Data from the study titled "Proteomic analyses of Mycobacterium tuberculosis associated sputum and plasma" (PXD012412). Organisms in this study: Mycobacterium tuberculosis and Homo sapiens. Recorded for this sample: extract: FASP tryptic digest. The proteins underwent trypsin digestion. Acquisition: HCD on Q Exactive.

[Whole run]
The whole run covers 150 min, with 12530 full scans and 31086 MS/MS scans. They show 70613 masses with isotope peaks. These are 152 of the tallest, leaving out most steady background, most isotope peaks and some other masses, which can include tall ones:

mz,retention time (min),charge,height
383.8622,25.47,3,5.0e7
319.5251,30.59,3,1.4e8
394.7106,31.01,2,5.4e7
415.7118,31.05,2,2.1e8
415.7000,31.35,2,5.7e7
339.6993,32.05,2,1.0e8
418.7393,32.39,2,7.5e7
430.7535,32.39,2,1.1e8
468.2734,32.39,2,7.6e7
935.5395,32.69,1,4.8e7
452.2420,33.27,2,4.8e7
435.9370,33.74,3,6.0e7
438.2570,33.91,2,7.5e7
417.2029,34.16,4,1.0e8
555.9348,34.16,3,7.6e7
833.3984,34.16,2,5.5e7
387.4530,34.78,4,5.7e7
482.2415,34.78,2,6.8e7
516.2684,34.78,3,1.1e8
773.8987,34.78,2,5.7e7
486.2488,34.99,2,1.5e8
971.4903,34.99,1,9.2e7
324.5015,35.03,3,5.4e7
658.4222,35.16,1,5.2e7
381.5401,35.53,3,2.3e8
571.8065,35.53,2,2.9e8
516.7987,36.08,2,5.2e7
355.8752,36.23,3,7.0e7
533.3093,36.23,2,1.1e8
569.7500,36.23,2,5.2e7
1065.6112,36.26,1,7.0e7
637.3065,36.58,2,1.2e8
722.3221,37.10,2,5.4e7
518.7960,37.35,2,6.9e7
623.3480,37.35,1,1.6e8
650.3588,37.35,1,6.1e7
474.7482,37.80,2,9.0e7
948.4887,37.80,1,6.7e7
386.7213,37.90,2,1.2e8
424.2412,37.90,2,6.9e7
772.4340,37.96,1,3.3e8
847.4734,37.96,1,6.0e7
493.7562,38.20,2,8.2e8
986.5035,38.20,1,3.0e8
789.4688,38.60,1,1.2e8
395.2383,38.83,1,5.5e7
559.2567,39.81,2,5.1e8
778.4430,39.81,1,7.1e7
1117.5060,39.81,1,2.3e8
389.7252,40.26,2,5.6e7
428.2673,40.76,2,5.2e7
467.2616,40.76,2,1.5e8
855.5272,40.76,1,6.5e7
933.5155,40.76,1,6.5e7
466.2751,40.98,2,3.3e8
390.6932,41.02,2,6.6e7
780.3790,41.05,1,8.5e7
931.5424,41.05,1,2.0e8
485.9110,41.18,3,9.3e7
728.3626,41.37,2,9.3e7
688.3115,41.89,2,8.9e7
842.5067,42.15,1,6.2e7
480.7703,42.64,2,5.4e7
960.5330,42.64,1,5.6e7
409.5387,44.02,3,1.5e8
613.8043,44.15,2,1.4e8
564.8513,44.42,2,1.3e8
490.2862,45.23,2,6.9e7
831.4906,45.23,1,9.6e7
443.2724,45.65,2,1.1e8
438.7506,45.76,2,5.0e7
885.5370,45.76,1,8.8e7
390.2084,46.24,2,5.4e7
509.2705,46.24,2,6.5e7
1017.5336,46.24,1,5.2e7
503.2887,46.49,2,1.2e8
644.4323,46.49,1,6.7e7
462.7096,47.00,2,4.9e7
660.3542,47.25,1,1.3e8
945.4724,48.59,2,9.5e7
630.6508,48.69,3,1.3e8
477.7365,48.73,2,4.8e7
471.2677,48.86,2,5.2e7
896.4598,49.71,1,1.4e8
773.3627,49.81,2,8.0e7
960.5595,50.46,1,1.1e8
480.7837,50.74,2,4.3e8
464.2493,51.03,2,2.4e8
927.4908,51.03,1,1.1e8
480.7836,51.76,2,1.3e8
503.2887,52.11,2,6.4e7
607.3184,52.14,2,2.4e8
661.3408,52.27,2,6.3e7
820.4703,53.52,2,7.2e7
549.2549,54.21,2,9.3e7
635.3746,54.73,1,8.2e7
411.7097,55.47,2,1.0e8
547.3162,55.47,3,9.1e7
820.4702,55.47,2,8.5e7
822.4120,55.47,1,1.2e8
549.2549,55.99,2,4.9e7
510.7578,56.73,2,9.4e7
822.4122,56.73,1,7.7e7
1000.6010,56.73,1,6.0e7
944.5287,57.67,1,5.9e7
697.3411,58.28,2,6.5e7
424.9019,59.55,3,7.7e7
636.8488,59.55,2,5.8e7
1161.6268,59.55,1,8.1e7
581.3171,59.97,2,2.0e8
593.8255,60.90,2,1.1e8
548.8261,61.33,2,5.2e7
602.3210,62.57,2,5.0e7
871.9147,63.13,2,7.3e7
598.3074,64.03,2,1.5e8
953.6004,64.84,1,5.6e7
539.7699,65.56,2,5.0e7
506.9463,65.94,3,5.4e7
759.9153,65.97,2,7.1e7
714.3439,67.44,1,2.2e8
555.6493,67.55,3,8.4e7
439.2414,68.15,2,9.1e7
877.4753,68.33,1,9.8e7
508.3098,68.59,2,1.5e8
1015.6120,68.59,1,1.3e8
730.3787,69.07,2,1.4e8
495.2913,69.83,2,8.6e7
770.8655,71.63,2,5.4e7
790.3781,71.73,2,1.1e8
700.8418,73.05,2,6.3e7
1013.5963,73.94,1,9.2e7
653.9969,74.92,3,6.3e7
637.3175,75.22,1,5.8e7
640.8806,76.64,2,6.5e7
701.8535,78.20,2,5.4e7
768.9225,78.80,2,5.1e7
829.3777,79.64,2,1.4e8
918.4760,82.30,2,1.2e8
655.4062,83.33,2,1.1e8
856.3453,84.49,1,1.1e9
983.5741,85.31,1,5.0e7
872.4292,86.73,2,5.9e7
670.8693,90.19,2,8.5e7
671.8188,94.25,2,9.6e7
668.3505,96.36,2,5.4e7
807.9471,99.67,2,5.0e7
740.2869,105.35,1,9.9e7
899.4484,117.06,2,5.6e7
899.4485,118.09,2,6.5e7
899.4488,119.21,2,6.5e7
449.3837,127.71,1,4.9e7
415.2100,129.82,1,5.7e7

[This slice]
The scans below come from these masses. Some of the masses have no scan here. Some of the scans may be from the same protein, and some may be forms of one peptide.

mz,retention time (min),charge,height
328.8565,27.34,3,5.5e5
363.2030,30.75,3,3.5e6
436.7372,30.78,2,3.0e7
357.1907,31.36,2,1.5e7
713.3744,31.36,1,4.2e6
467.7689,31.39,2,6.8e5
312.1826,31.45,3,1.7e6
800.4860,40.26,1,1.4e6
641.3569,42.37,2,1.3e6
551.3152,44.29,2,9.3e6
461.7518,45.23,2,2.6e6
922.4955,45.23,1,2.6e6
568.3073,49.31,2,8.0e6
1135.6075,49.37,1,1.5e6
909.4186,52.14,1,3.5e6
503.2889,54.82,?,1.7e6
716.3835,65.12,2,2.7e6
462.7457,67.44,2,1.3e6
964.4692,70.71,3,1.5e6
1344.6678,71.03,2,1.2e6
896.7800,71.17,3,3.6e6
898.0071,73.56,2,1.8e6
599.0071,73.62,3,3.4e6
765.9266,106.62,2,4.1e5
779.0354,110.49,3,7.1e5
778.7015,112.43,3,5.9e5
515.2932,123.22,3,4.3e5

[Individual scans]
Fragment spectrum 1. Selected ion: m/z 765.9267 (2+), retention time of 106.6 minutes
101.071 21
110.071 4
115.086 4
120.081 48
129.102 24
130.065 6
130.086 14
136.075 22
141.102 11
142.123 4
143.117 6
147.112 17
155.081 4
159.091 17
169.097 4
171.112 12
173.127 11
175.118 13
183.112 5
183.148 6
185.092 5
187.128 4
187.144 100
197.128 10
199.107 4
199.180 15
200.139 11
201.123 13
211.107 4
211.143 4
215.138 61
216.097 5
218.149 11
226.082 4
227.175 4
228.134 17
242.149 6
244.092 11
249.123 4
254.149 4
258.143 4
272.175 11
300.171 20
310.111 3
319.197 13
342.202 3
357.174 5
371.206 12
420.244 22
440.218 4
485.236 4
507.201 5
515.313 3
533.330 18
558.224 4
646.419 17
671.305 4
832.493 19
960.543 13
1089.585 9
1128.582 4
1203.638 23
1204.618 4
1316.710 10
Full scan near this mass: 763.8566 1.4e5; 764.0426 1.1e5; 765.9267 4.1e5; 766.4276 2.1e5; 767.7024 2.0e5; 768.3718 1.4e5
Annotation: 147.112 is y1, 218.149 is y2, 319.197 is y3, 420.244 is y4, 533.330 is y5, 646.419 is y6, 832.493 is y7, 960.543 is y8, 1089.585 is y9, 1203.638 is y10, 1316.710 is y11, 215.138 is b2, 129.102 is y1-H2O, 130.086 is y1-NH3, 200.139 is y2-H2O, 201.123 is y2-NH3, 515.313 is y5-H2O, 197.128 is b2-H2O, 187.144 is a2, 199.180 is internal LI-CO, 216.097 is internal NE-CO, 226.082 is internal NE-H2O, 227.175 is internal LI, 228.134 is internal IN, 244.092 is internal NE, 272.175 is internal WL-CO, 300.171 is internal WL, 357.174 is internal INE, 485.236 is internal INEQ, 101.071 is Imm-Q, 159.091 is Imm-W
Putative peptide: TLINEQWLLTTAK
Chance of being right: 99%

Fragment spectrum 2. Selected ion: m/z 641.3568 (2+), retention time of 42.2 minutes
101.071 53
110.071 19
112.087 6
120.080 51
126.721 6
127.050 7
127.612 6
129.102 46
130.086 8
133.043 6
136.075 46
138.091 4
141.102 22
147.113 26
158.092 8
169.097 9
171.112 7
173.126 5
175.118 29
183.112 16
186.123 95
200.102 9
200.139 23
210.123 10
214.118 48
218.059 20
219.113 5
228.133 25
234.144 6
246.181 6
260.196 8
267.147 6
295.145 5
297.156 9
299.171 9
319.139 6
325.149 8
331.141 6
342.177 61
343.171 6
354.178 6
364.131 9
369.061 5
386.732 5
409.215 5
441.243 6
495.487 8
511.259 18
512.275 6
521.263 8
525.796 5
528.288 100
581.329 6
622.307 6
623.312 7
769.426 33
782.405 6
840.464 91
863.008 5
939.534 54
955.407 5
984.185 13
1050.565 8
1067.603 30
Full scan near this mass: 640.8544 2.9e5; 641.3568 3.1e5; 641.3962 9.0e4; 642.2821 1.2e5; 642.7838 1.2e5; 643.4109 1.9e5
Annotation: 175.118 is y1, 840.464 is y8, 171.112 is b2, 299.171 is b3, 441.243 is b5, 158.092 is y1-NH3, 342.177 is internal AQAA, 409.215 is internal IAHS, 101.071 is Imm-Q, 110.071 is Imm-H, 112.087 is Imm-R-NH3
Putative peptide: VAQAASGIIAHSR picked at isotope +1
Chance of being right: 20%
Alternatives: KAPPPSGASQTIK (10%)

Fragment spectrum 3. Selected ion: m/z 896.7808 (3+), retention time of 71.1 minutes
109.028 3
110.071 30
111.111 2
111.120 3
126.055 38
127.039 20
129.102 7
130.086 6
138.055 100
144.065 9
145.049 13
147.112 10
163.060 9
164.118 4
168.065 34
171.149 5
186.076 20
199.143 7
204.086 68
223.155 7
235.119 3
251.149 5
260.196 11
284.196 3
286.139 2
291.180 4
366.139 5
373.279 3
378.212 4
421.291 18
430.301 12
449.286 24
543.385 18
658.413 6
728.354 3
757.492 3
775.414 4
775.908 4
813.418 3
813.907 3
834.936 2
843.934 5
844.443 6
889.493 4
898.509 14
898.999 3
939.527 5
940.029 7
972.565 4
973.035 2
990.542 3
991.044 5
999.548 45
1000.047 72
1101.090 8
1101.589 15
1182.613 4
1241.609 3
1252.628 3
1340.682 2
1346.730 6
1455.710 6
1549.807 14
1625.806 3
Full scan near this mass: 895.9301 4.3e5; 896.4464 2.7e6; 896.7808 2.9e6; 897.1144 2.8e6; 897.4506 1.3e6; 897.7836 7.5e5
Annotation: 147.112 is y1, 260.196 is y2, 373.279 is y3, 430.301 is y4, 543.385 is y5, 658.413 is y6, 972.565 is y9, 1346.730 is y12, 199.143 is b2, 449.286 is b4, 1252.628 is b11, 129.102 is y1-H2O, 130.086 is y1-NH3, 171.149 is a2, 421.291 is a4, 138.055 is HexNAc fragment oxonium, 144.065 is HexNAc fragment oxonium, 168.065 is HexNAc-2H2O oxonium, 186.076 is HexNAc-H2O oxonium, 204.086 is HexNAc oxonium, 366.139 is HexHexNAc oxonium, 999.548 is Y1++, 1101.090 is Y2++, 223.155 is internal LH-CO, 235.119 is internal HP, 251.149 is internal LH, 284.196 is internal IGL, 286.139 is internal DIG, 110.071 is Imm-H, 1000.047 is Y1++ isotope, 1101.589 is Y2++ isotope
Putative peptide: VVLHPN(+892.32)YSQVDIGLIK picked at isotope +1
Chance of being right: 90%

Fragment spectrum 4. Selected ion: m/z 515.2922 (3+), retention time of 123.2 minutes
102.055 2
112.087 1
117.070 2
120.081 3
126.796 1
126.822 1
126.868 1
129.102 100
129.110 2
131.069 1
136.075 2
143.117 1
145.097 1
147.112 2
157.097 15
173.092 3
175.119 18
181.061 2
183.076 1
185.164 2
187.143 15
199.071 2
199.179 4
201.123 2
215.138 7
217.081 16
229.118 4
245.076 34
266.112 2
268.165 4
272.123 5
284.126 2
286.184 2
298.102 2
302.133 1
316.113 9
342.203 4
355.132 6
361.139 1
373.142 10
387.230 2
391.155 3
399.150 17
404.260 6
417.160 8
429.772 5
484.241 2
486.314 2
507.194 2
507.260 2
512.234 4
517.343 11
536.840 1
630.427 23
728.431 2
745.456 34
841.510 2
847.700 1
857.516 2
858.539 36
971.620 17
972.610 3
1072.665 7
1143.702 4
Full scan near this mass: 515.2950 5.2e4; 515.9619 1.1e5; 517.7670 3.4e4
Annotation: 175.119 is y1, 404.260 is y3, 517.343 is y4, 630.427 is y5, 745.456 is y6, 858.539 is y7, 429.772 is y7++, 971.620 is y8, 486.314 is y8++, 1072.665 is y9, 536.840 is y9++, 1143.702 is y10, 157.097 is b2, 272.123 is b3, 286.184 is y2-NH3, 387.230 is y3-NH3, 728.431 is y6-NH3, 841.510 is y7-NH3, 129.102 is a2, 145.097 is internal AT-CO, 173.092 is internal AT, 187.143 is internal TI-CO, 201.123 is internal ID-CO, 215.138 is internal TI, 217.081 is internal DE-CO, 229.118 is internal ID, 245.076 is internal DE, 284.126 is internal EAT-H2O, 298.102 is internal DEA-H2O, 302.133 is internal EAT, 316.113 is internal DEA, 342.203 is internal IID, 417.160 is internal DEAT, 102.055 is Imm-E, 112.087 is Imm-R-NH3
Putative peptide: GVDEATIIDILTKR
Chance of being right: 99%

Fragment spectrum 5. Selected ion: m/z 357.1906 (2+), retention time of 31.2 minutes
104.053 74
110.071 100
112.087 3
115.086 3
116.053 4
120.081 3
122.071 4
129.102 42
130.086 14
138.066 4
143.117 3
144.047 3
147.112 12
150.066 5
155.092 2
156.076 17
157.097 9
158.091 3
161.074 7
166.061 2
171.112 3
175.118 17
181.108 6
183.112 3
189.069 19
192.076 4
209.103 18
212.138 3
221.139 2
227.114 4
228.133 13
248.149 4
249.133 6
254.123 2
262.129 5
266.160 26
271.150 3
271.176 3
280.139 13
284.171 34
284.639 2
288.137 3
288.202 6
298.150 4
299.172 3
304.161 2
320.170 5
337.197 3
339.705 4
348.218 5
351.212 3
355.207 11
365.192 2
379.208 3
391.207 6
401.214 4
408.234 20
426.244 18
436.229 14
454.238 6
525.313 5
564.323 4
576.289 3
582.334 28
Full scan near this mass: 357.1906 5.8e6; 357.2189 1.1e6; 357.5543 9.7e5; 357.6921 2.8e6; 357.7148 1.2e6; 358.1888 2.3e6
Annotation: 147.112 is y1, 284.171 is y2, 355.207 is y3, 426.244 is y4, 525.313 is y5, 582.334 is y6, 189.069 is b2, 288.137 is b3, 129.102 is y1-H2O, 130.086 is y1-NH3, 266.160 is y2-H2O, 337.197 is y3-H2O, 408.234 is y4-H2O, 161.074 is a2, 143.117 is internal VA-CO, 157.097 is internal GV, 171.112 is internal VA, 181.108 is internal AH-CO, 209.103 is internal AH, 228.133 is internal GVA, 280.139 is internal AAH, 299.172 is internal GVAA, 379.208 is internal VAAH, 104.053 is Imm-M, 110.071 is Imm-H
Putative peptide: MGVAAHK
Chance of being right: 99%

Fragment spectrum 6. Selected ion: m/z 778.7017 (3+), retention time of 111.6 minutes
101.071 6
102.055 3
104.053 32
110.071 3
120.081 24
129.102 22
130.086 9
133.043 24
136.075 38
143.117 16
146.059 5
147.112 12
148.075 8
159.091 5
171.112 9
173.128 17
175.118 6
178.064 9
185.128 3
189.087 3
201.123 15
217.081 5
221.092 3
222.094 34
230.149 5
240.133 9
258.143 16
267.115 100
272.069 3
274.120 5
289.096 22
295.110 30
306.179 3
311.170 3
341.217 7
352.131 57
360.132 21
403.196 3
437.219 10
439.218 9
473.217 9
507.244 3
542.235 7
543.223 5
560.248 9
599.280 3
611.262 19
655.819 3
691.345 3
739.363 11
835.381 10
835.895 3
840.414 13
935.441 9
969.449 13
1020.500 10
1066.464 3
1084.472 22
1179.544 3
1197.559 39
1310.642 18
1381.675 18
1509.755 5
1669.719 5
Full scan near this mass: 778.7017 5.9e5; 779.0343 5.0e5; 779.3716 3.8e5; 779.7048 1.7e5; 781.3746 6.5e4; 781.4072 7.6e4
Annotation: 147.112 is y1, 439.218 is y3, 611.262 is y5, 739.363 is y6, 840.414 is y7, 969.449 is y8, 1084.472 is y9, 1197.559 is y10, 599.280 is y10++, 1310.642 is y11, 655.819 is y11++, 1381.675 is y12, 691.345 is y12++, 1509.755 is y13, 835.381 is y14++, 935.441 is y16++, 1020.500 is y18++, 295.110 is b2, 352.131 is b3, 129.102 is y1-H2O, 130.086 is y1-NH3, 258.143 is y2-H2O, 1066.464 is y9-H2O, 1179.544 is y10-H2O, 267.115 is a2, 143.117 is internal GI-CO, 171.112 is internal GI, 173.128 is internal IS-CO, 185.128 is internal AI, 201.123 is internal IS, 221.092 is internal YG, 230.149 is internal TK, 274.120 is internal LC(+57.02), 289.096 is internal C(+57.02)Q, 360.132 is internal C(+57.02)QA, 473.217 is internal LC(+57.02)QA, 101.071 is Imm-Q, 102.055 is Imm-E, 104.053 is Imm-M, 133.043 is Imm-C(cam), 136.075 is Imm-Y
Putative peptide: MYGISLC(+57.02)QAILDETKGDYEK
Chance of being right: 99%

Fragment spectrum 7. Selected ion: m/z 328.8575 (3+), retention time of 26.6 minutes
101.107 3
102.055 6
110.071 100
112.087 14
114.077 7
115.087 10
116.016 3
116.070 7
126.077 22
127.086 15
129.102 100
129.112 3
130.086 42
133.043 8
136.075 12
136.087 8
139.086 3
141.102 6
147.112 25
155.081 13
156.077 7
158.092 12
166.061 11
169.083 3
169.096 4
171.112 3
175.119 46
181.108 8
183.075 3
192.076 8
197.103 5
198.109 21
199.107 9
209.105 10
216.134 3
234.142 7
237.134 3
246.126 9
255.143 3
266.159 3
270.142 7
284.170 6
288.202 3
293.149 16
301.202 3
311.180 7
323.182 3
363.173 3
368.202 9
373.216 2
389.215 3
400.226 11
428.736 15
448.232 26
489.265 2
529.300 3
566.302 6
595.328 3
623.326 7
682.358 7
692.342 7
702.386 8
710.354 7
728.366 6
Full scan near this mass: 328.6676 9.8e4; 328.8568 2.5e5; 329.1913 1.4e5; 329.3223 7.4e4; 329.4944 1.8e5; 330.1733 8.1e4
Annotation: 147.112 is y1, 234.142 is y2, 489.265 is y5, 323.182 is y6++, 702.386 is y7, 400.226 is y8++, 428.736 is y9++, 129.102 is y1-H2O, 130.086 is y1-NH3, 216.134 is y2-H2O, 169.096 is b2-NH3, 101.107 is a1, 112.087 is Imm-R-NH3, 129.112 is Imm-R
Putative peptide: KGPGRPTGSK
Chance of being right: 90%
Alternatives: GPGRPTGSKK (5%)

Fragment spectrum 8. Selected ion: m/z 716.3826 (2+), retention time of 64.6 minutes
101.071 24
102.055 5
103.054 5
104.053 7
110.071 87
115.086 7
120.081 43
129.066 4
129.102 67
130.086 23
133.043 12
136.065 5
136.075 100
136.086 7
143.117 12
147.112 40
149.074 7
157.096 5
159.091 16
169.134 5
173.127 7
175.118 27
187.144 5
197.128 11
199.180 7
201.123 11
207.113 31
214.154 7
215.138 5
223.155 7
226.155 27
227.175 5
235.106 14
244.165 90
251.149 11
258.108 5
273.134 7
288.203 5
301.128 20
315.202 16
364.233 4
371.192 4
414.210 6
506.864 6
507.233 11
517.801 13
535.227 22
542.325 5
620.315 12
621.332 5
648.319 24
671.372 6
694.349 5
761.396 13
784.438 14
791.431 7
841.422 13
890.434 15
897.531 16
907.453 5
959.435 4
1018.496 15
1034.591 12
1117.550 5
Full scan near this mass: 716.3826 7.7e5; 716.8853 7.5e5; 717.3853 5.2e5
Annotation: 147.112 is y1, 244.165 is y2, 315.202 is y3, 542.325 is y5, 671.372 is y6, 897.531 is y8, 1034.591 is y9, 517.801 is y9++, 235.106 is b2, 535.227 is b4, 648.319 is b5, 761.396 is b6, 890.434 is b7, 1018.496 is b8, 1117.550 is b9, 129.102 is y1-H2O, 130.086 is y1-NH3, 226.155 is y2-H2O, 207.113 is a2, 507.233 is a4, 620.315 is a5, 199.180 is internal LL-CO, 223.155 is internal HL-CO, 227.175 is internal LL, 251.149 is internal HL, 258.108 is internal EQ, 273.134 is internal YH-CO, 301.128 is internal YH, 364.233 is internal HLL, 371.192 is internal LEQ, 414.210 is internal YHL, 101.071 is Imm-Q, 102.055 is Imm-E, 110.071 is Imm-H, 136.075 is Imm-Y
Putative peptide: AYYHLLEQVAPK
Chance of being right: 99%

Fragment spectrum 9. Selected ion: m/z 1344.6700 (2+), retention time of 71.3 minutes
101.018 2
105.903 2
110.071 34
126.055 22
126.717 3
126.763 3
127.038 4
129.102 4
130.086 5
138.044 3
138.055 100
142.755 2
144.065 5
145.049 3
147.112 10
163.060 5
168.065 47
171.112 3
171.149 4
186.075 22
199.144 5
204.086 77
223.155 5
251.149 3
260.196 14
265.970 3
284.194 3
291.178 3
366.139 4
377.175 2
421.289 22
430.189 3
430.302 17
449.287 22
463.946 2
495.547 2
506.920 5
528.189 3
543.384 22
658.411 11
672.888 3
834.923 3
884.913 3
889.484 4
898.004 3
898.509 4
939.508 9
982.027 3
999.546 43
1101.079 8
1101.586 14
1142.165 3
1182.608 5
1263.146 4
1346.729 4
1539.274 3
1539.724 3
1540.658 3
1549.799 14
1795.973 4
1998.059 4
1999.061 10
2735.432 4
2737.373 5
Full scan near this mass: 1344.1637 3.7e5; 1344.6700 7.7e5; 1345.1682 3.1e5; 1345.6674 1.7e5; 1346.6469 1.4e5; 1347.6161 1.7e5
Annotation: 147.112 is y1, 260.196 is y2, 430.302 is y4, 543.384 is y5, 658.411 is y6, 1346.729 is y12, 199.144 is b2, 449.287 is b4, 129.102 is y1-H2O, 130.086 is y1-NH3, 171.149 is a2, 421.289 is a4, 138.055 is HexNAc fragment oxonium, 144.065 is HexNAc fragment oxonium, 168.065 is HexNAc-2H2O oxonium, 186.075 is HexNAc-H2O oxonium, 204.086 is HexNAc oxonium, 366.139 is HexHexNAc oxonium, 528.189 is Hex2HexNAc oxonium, 898.004 is Y0++, 999.546 is Y1++, 1101.079 is Y2++, 1263.146 is Y4++, 171.112 is internal IG, 223.155 is internal LH-CO, 251.149 is internal LH, 284.194 is internal IGL, 110.071 is Imm-H, 898.509 is Y0++ isotope, 1101.586 is Y2++ isotope
Putative peptide: VVLHPN(+892.32)YSQVDIGLIK picked at isotope +1
Chance of being right: 90%

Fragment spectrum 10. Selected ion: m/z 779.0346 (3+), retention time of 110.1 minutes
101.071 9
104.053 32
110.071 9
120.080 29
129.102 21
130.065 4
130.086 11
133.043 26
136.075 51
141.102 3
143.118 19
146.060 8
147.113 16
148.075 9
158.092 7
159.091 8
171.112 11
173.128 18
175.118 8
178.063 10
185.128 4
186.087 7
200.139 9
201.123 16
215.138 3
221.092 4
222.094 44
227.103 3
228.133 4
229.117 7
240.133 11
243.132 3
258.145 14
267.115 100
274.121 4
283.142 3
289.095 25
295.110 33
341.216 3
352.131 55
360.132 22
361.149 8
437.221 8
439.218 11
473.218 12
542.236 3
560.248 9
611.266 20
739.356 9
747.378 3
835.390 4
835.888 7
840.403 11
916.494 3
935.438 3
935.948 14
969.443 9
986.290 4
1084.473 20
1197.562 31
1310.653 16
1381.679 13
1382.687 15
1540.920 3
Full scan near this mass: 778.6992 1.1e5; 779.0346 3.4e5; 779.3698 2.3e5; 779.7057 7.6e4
Annotation: 147.113 is y1, 439.218 is y3, 611.266 is y5, 739.356 is y6, 840.403 is y7, 969.443 is y8, 1084.473 is y9, 1197.562 is y10, 1310.653 is y11, 1381.679 is y12, 835.390 is y14++, 935.438 is y16++, 295.110 is b2, 352.131 is b3, 129.102 is y1-H2O, 130.086 is y1-NH3, 258.145 is y2-H2O, 267.115 is a2, 143.118 is internal GI-CO, 171.112 is internal GI, 173.128 is internal IS-CO, 185.128 is internal AI, 201.123 is internal IS, 221.092 is internal YG, 229.117 is internal LD, 274.121 is internal LC(+57.02), 289.095 is internal C(+57.02)Q, 360.132 is internal C(+57.02)QA, 473.218 is internal LC(+57.02)QA, 101.071 is Imm-Q, 104.053 is Imm-M, 133.043 is Imm-C(cam), 136.075 is Imm-Y, 835.888 is y14++ isotope, 935.948 is y16++ isotope, 1382.687 is y12 isotope
Putative peptide: MYGISLC(+57.02)QAILDETKGDYEK picked at isotope +1
Chance of being right: 90%

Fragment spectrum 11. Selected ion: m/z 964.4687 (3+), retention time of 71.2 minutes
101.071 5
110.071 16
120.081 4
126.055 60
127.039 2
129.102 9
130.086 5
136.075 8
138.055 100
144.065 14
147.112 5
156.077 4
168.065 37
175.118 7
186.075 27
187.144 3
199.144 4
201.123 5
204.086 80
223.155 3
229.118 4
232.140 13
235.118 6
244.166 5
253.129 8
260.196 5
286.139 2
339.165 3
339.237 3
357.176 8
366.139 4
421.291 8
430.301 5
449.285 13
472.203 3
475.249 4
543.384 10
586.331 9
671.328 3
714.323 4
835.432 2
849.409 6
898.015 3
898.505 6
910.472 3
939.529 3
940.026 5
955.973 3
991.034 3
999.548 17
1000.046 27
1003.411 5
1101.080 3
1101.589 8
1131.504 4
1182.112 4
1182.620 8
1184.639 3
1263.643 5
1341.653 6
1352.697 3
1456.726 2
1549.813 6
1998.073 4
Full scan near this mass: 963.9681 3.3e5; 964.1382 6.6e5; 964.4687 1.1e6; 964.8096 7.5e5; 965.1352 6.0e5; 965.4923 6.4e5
Annotation: 147.112 is y1, 260.196 is y2, 187.144 is y3++, 430.301 is y4, 543.384 is y5, 199.144 is b2, 449.285 is b4, 910.472 is b8, 129.102 is y1-H2O, 130.086 is y1-NH3, 421.291 is a4, 138.055 is HexNAc fragment oxonium, 144.065 is HexNAc fragment oxonium, 168.065 is HexNAc-2H2O oxonium, 186.075 is HexNAc-H2O oxonium, 204.086 is HexNAc oxonium, 366.139 is HexHexNAc oxonium, 898.015 is Y0++, 999.548 is Y1++, 1101.080 is Y2++, 1182.112 is Y3++, 1998.073 is Y1, 201.123 is internal DI-CO, 229.118 is internal DI, 235.118 is internal HP, 286.139 is internal DIG, 101.071 is Imm-Q, 110.071 is Imm-H, 136.075 is Imm-Y, 1000.046 is Y1++ isotope, 1101.589 is Y2++ isotope, 1182.620 is Y3++ isotope
Putative peptide: VVLHPN(+1095.40)YSQVDIGLIK picked at isotope +1
Chance of being right: 90%

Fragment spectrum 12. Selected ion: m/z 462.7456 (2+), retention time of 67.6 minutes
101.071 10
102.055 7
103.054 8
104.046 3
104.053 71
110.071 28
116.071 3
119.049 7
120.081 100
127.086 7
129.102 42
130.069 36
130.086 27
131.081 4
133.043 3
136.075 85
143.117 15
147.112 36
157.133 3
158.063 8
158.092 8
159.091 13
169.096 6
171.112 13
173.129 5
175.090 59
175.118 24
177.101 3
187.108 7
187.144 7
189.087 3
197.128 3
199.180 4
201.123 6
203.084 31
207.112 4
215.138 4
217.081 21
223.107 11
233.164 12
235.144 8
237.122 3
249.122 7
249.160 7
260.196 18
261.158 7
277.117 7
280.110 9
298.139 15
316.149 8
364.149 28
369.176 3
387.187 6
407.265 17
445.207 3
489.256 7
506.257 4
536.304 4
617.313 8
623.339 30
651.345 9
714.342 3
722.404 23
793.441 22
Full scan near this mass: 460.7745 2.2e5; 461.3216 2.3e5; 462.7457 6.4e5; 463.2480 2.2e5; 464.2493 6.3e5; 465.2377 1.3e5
Annotation: 147.112 is y1, 260.196 is y2, 407.265 is y3, 536.304 is y4, 623.339 is y5, 722.404 is y6, 203.084 is b2, 129.102 is y1-H2O, 130.086 is y1-NH3, 175.090 is a2, 169.096 is internal VS-H2O, 187.108 is internal VS, 189.087 is internal SE-CO, 217.081 is internal SE, 233.164 is internal FL-CO, 249.122 is internal EF-CO, 261.158 is internal FL, 277.117 is internal EF, 298.139 is internal VSE-H2O, 316.149 is internal VSE, 364.149 is internal SEF, 102.055 is Imm-E, 104.053 is Imm-M, 120.081 is Imm-F
Putative peptide: AMVSEFLK
Chance of being right: 98%

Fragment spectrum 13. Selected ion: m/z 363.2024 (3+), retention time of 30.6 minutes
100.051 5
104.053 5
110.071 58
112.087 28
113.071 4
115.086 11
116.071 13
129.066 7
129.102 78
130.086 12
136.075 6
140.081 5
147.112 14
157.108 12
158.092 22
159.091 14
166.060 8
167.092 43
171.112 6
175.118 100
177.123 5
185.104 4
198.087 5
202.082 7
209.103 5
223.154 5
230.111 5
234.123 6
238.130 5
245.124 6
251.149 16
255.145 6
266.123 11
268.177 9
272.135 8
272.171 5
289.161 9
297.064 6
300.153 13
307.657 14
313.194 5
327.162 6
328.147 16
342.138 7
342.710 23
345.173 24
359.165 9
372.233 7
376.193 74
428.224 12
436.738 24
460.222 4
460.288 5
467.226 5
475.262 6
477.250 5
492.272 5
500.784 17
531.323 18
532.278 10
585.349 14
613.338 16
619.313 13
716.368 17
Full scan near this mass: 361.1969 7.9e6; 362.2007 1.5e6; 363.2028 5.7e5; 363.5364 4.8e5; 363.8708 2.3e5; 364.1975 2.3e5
Annotation: 175.118 is y1, 289.161 is y2, 376.193 is y3, 475.262 is y4, 532.278 is y5, 619.313 is y6, 716.368 is y7, 436.738 is y8++, 500.784 is y9++, 372.233 is b3, 613.338 is b6, 157.108 is y1-H2O, 158.092 is y1-NH3, 272.135 is y2-NH3, 359.165 is y3-NH3, 428.224 is y8-NH3++, 492.272 is y9-NH3++, 585.349 is a6, 112.087 is Imm-R-NH3
Putative peptide: SKRPSGVSNR
Chance of being right: 99%

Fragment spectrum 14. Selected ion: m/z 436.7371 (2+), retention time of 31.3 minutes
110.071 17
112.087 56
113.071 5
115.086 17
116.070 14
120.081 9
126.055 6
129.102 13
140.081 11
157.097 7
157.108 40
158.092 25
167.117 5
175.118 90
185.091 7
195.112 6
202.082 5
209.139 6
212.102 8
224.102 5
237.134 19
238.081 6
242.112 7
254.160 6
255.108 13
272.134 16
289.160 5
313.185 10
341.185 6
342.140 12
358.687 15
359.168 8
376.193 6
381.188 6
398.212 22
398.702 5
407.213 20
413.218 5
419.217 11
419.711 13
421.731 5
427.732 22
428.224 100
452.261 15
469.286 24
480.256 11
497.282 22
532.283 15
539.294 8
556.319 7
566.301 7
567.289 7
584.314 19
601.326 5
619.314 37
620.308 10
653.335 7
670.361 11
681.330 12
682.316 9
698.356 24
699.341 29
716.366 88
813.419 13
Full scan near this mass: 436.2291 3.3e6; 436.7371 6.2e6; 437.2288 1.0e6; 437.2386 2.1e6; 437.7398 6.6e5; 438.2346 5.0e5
Against scan 13, this peptide measures about 215.13 Da lighter. Recurring here: that scan's y1, y2, y3, y5, y6 and y7. Shifted by that mass: scan 13's b6 to 398.212 (b4 here).
Annotation: 175.118 is y1, 289.160 is y2, 376.193 is y3, 532.283 is y5, 619.314 is y6, 716.366 is y7, 358.687 is y7++, 254.160 is b2, 398.212 is b4, 497.282 is b5, 584.314 is b6, 698.356 is b7, 157.108 is y1-H2O, 158.092 is y1-NH3, 272.134 is y2-NH3, 359.168 is y3-NH3, 699.341 is y7-NH3, 237.134 is b2-NH3, 381.188 is b4-NH3, 480.256 is b5-NH3, 566.301 is b6-H2O, 567.289 is b6-NH3, 681.330 is b7-NH3, 469.286 is a5, 556.319 is a6, 670.361 is a7, 427.732 is p-H2O++, 428.224 is p-NH3++, 129.102 is internal GV-CO, 157.097 is internal GV, 185.091 is internal PS, 202.082 is internal SN, 224.102 is internal PSG-H2O, 242.112 is internal PSG, 112.087 is Imm-R-NH3
Putative peptide: RPSGVSNR
Chance of being right: 99%

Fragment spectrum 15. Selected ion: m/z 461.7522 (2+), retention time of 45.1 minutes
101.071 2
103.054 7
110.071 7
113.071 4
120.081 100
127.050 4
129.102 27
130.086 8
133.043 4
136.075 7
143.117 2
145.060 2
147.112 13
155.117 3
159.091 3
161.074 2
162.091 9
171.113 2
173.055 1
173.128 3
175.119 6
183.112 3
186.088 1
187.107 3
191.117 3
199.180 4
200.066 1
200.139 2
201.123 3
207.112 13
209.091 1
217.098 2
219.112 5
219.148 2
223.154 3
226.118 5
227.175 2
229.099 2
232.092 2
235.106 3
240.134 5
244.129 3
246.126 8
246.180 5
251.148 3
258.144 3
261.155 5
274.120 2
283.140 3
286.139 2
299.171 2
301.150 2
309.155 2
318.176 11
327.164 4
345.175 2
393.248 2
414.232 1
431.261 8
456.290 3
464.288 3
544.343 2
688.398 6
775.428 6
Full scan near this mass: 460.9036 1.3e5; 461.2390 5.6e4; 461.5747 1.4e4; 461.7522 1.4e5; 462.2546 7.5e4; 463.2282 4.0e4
Annotation: 147.112 is y1, 261.155 is y2, 318.176 is y3, 431.261 is y4, 544.343 is y5, 688.398 is y7, 775.428 is y8, 235.106 is b2, 129.102 is y1-H2O, 130.086 is y1-NH3, 244.129 is y2-NH3, 301.150 is y3-NH3, 414.232 is y4-NH3, 217.098 is b2-H2O, 274.120 is b3-H2O, 207.112 is a2, 127.050 is internal SG-H2O, 143.117 is internal IG-CO, 145.060 is internal SG, 171.113 is internal IG, 173.128 is internal SL-CO, 183.112 is internal SL-H2O, 199.180 is internal LI-CO, 201.123 is internal SL, 227.175 is internal LI, 232.092 is internal SGS, 240.134 is internal GSL-H2O, 258.144 is internal GSL, 345.175 is internal SGSL, 120.081 is Imm-F
Putative peptide: FSGSLIGNK
Chance of being right: 95%

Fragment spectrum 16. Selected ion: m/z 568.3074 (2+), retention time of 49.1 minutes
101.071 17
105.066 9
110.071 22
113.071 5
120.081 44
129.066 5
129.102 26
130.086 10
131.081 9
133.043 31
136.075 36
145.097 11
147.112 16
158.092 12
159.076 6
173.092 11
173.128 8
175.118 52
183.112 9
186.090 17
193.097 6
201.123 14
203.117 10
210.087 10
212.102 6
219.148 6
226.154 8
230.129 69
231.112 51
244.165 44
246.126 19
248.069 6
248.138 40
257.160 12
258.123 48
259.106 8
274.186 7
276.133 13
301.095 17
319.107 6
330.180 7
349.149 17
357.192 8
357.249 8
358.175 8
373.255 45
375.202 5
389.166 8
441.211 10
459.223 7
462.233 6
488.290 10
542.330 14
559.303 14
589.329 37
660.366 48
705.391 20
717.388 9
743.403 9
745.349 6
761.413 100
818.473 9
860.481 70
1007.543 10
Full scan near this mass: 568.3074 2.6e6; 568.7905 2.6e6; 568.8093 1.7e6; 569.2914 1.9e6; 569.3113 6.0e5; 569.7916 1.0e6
Annotation: 175.118 is y1, 274.186 is y2, 373.255 is y3, 589.329 is y5, 660.366 is y6, 761.413 is y7, 860.481 is y8, 1007.543 is y9, 276.133 is b2, 375.202 is b3, 158.092 is y1-NH3, 257.160 is y2-NH3, 743.403 is y7-H2O, 258.123 is b2-H2O, 259.106 is b2-NH3, 357.192 is b3-H2O, 358.175 is b3-NH3, 459.223 is b4-NH3, 745.349 is b7-H2O, 101.071 is a1, 248.138 is a2, 559.303 is p-H2O++, 145.097 is internal TA-CO, 173.092 is internal TA, 173.128 is internal VT-CO, 183.112 is internal VT-H2O, 201.123 is internal VT, 389.166 is internal TATD, 120.081 is Imm-F
Putative peptide: QFVTATDVVR
Chance of being right: 99%
Apparently also in the isolation window: ASC(+57.02)LYGQLPK (2+, m/z 568.79): 147.112 is y1, 159.076 is b2, 244.165 is y2, 319.107 is b3, 357.249 is y3, 542.330 is y5, 705.391 is y6, 818.473 is y7

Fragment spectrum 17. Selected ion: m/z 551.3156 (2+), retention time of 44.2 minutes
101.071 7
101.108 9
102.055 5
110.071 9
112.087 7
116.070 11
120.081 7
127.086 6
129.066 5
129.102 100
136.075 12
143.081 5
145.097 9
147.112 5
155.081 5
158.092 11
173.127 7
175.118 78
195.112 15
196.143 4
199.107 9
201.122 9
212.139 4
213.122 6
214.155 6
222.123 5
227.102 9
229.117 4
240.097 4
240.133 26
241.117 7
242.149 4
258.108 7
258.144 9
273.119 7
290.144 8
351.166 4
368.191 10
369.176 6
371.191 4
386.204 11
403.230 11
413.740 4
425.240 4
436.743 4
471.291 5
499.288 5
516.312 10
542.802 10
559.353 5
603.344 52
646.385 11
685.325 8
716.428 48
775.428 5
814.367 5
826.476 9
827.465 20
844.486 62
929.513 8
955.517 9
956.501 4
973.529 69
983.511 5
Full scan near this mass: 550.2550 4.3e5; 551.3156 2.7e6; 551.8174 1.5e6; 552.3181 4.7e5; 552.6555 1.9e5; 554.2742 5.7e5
Annotation: 147.112 is y1, 403.230 is y3, 516.312 is y4, 973.529 is y8, 827.465 is b7, 955.517 is b8, 129.102 is y1-H2O, 258.144 is y2-NH3, 386.204 is y3-NH3, 499.288 is y4-NH3, 956.501 is y8-NH3, 101.108 is a1, 542.802 is p-NH3++, 371.191 is internal EQL, 101.071 is Imm-Q, 102.055 is Imm-E
Putative peptide: KLSEQLQQK
Chance of being right: 90%

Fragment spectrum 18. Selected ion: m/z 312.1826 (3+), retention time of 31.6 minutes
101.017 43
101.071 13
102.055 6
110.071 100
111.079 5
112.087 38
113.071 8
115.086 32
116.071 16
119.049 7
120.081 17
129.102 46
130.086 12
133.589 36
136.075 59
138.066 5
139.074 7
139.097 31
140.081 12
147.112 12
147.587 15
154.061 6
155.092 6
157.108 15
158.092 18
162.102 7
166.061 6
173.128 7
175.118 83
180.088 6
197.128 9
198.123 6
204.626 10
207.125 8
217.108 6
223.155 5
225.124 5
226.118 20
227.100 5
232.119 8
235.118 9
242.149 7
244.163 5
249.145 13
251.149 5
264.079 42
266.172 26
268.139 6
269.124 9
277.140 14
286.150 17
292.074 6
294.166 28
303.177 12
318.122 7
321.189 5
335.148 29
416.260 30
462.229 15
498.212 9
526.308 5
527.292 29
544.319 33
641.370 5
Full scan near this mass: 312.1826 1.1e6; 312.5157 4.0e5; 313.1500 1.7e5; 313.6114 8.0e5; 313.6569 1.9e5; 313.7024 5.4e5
Annotation: 175.118 is y1, 303.177 is y2, 416.260 is y3, 544.319 is y4, 641.370 is y5, 321.189 is y5++, 294.166 is b2, 147.587 is b2++, 157.108 is y1-H2O, 158.092 is y1-NH3, 286.150 is y2-NH3, 526.308 is y4-H2O, 527.292 is y4-NH3, 277.140 is b2-NH3, 139.074 is b2-NH3++, 266.172 is a2, 101.071 is Imm-Q, 110.071 is Imm-H, 112.087 is Imm-R-NH3
Putative peptide: RHPQLQR
Chance of being right: 99%

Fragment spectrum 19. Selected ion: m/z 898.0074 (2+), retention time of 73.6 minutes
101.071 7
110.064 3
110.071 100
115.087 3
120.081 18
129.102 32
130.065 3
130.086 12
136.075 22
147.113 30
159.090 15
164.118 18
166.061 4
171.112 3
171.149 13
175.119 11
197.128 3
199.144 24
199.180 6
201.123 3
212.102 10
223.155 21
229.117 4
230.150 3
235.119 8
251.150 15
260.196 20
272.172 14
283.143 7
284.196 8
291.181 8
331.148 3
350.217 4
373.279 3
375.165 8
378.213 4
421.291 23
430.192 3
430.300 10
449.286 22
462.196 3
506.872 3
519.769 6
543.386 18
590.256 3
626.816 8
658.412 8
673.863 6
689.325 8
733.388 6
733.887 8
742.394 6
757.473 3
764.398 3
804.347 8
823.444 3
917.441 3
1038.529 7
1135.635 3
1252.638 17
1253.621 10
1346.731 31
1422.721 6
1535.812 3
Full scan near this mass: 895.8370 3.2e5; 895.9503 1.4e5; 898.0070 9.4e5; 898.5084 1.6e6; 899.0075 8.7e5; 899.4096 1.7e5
Annotation: 147.113 is y1, 260.196 is y2, 373.279 is y3, 430.300 is y4, 543.386 is y5, 658.412 is y6, 757.473 is y7, 1135.635 is y10, 1346.731 is y12, 673.863 is y12++, 742.394 is y13++, 199.144 is b2, 449.286 is b4, 823.444 is b7, 1038.529 is b9, 519.769 is b9++, 1252.638 is b11, 626.816 is b11++, 1422.721 is b13, 1535.812 is b14, 129.102 is y1-H2O, 130.086 is y1-NH3, 733.388 is y13-H2O++, 733.887 is y13-NH3++, 171.149 is a2, 421.291 is a4, 171.112 is internal IG, 201.123 is internal DI-CO, 212.102 is internal PN, 223.155 is internal LH-CO, 229.117 is internal DI, 235.119 is internal HP, 251.150 is internal LH, 284.196 is internal IGL, 350.217 is internal VLH, 375.165 is internal PNY, 430.192 is internal SQVD, 462.196 is internal PNYS, 590.256 is internal PNYSQ, 689.325 is internal PNYSQV, 101.071 is Imm-Q, 110.071 is Imm-H, 136.075 is Imm-Y
Putative peptide: VVLHPNYSQVDIGLIK
Chance of being right: 99%

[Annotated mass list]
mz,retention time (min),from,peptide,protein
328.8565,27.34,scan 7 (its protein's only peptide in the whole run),KGPGRPTGSK,HMGB2 (rests on one peptide)
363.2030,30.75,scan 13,SKRPSGVSNR,IGLV2-23
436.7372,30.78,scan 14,RPSGVSNR,IGLV2-23 (or a close relative)
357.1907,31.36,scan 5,MGVAAHK,S100A8
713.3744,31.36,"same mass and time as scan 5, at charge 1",MGVAAHK,S100A8
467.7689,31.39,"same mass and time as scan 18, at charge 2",RHPQLQR,MMP8
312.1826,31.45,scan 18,RHPQLQR,MMP8
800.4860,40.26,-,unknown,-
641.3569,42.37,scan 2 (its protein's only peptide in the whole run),VAQAASGIIAHSR picked at isotope +1 (only a guess),"Uncharacterized protein (A0A655JST9), if the peptide is right (rests on one peptide)"
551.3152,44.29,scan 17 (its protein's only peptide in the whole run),KLSEQLQQK,RBBP8 (rests on one peptide)
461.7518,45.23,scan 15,FSGSLIGNK,-
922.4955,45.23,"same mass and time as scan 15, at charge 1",FSGSLIGNK,-
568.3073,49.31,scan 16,QFVTATDVVR,LCP1
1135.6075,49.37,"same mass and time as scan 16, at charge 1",QFVTATDVVR,LCP1
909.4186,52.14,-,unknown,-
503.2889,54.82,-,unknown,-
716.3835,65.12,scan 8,AYYHLLEQVAPK,LCP1
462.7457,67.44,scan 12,AMVSEFLK,ANXA1
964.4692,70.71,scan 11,VVLHPN(+1095.40)YSQVDIGLIK picked at isotope +1,HP
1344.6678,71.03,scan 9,VVLHPN(+892.32)YSQVDIGLIK picked at isotope +1,HP
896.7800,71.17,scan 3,VVLHPN(+892.32)YSQVDIGLIK picked at isotope +1,HP
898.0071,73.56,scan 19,VVLHPNYSQVDIGLIK,HP
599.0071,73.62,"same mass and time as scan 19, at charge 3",VVLHPNYSQVDIGLIK,HP
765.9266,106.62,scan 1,TLINEQWLLTTAK,HP (or a close relative)
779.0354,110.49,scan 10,MYGISLC(+57.02)QAILDETKGDYEK picked at isotope +1,ANXA1
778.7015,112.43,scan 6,MYGISLC(+57.02)QAILDETKGDYEK,ANXA1
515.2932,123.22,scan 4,GVDEATIIDILTKR,ANXA1

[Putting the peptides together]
- Scans 1, 3, 9, 11 and 19: 2 peptides of Haptoglobin (HP, P00738). These scans cover residues 190-202 and 236-251 of its 406 residues. 1 of the peptides could also come from a close relative.
- Scans 4, 6, 10 and 12: 3 peptides of Annexin A1 (ANXA1, P04083). These scans cover residues 2-9, 59-72 and 318-337 of its 346 residues.
- Scans 8 and 16: 2 peptides of Plastin-2 (LCP1, P13796). These scans cover residues 298-309 and 348-357 of its 627 residues.
- Scans 13 and 14: 2 peptides of Immunoglobulin lambda variable 2-23 (IGLV2-23, P01705). These scans cover residues 73-82 of its 113 residues. 1 of the peptides could also come from a close relative.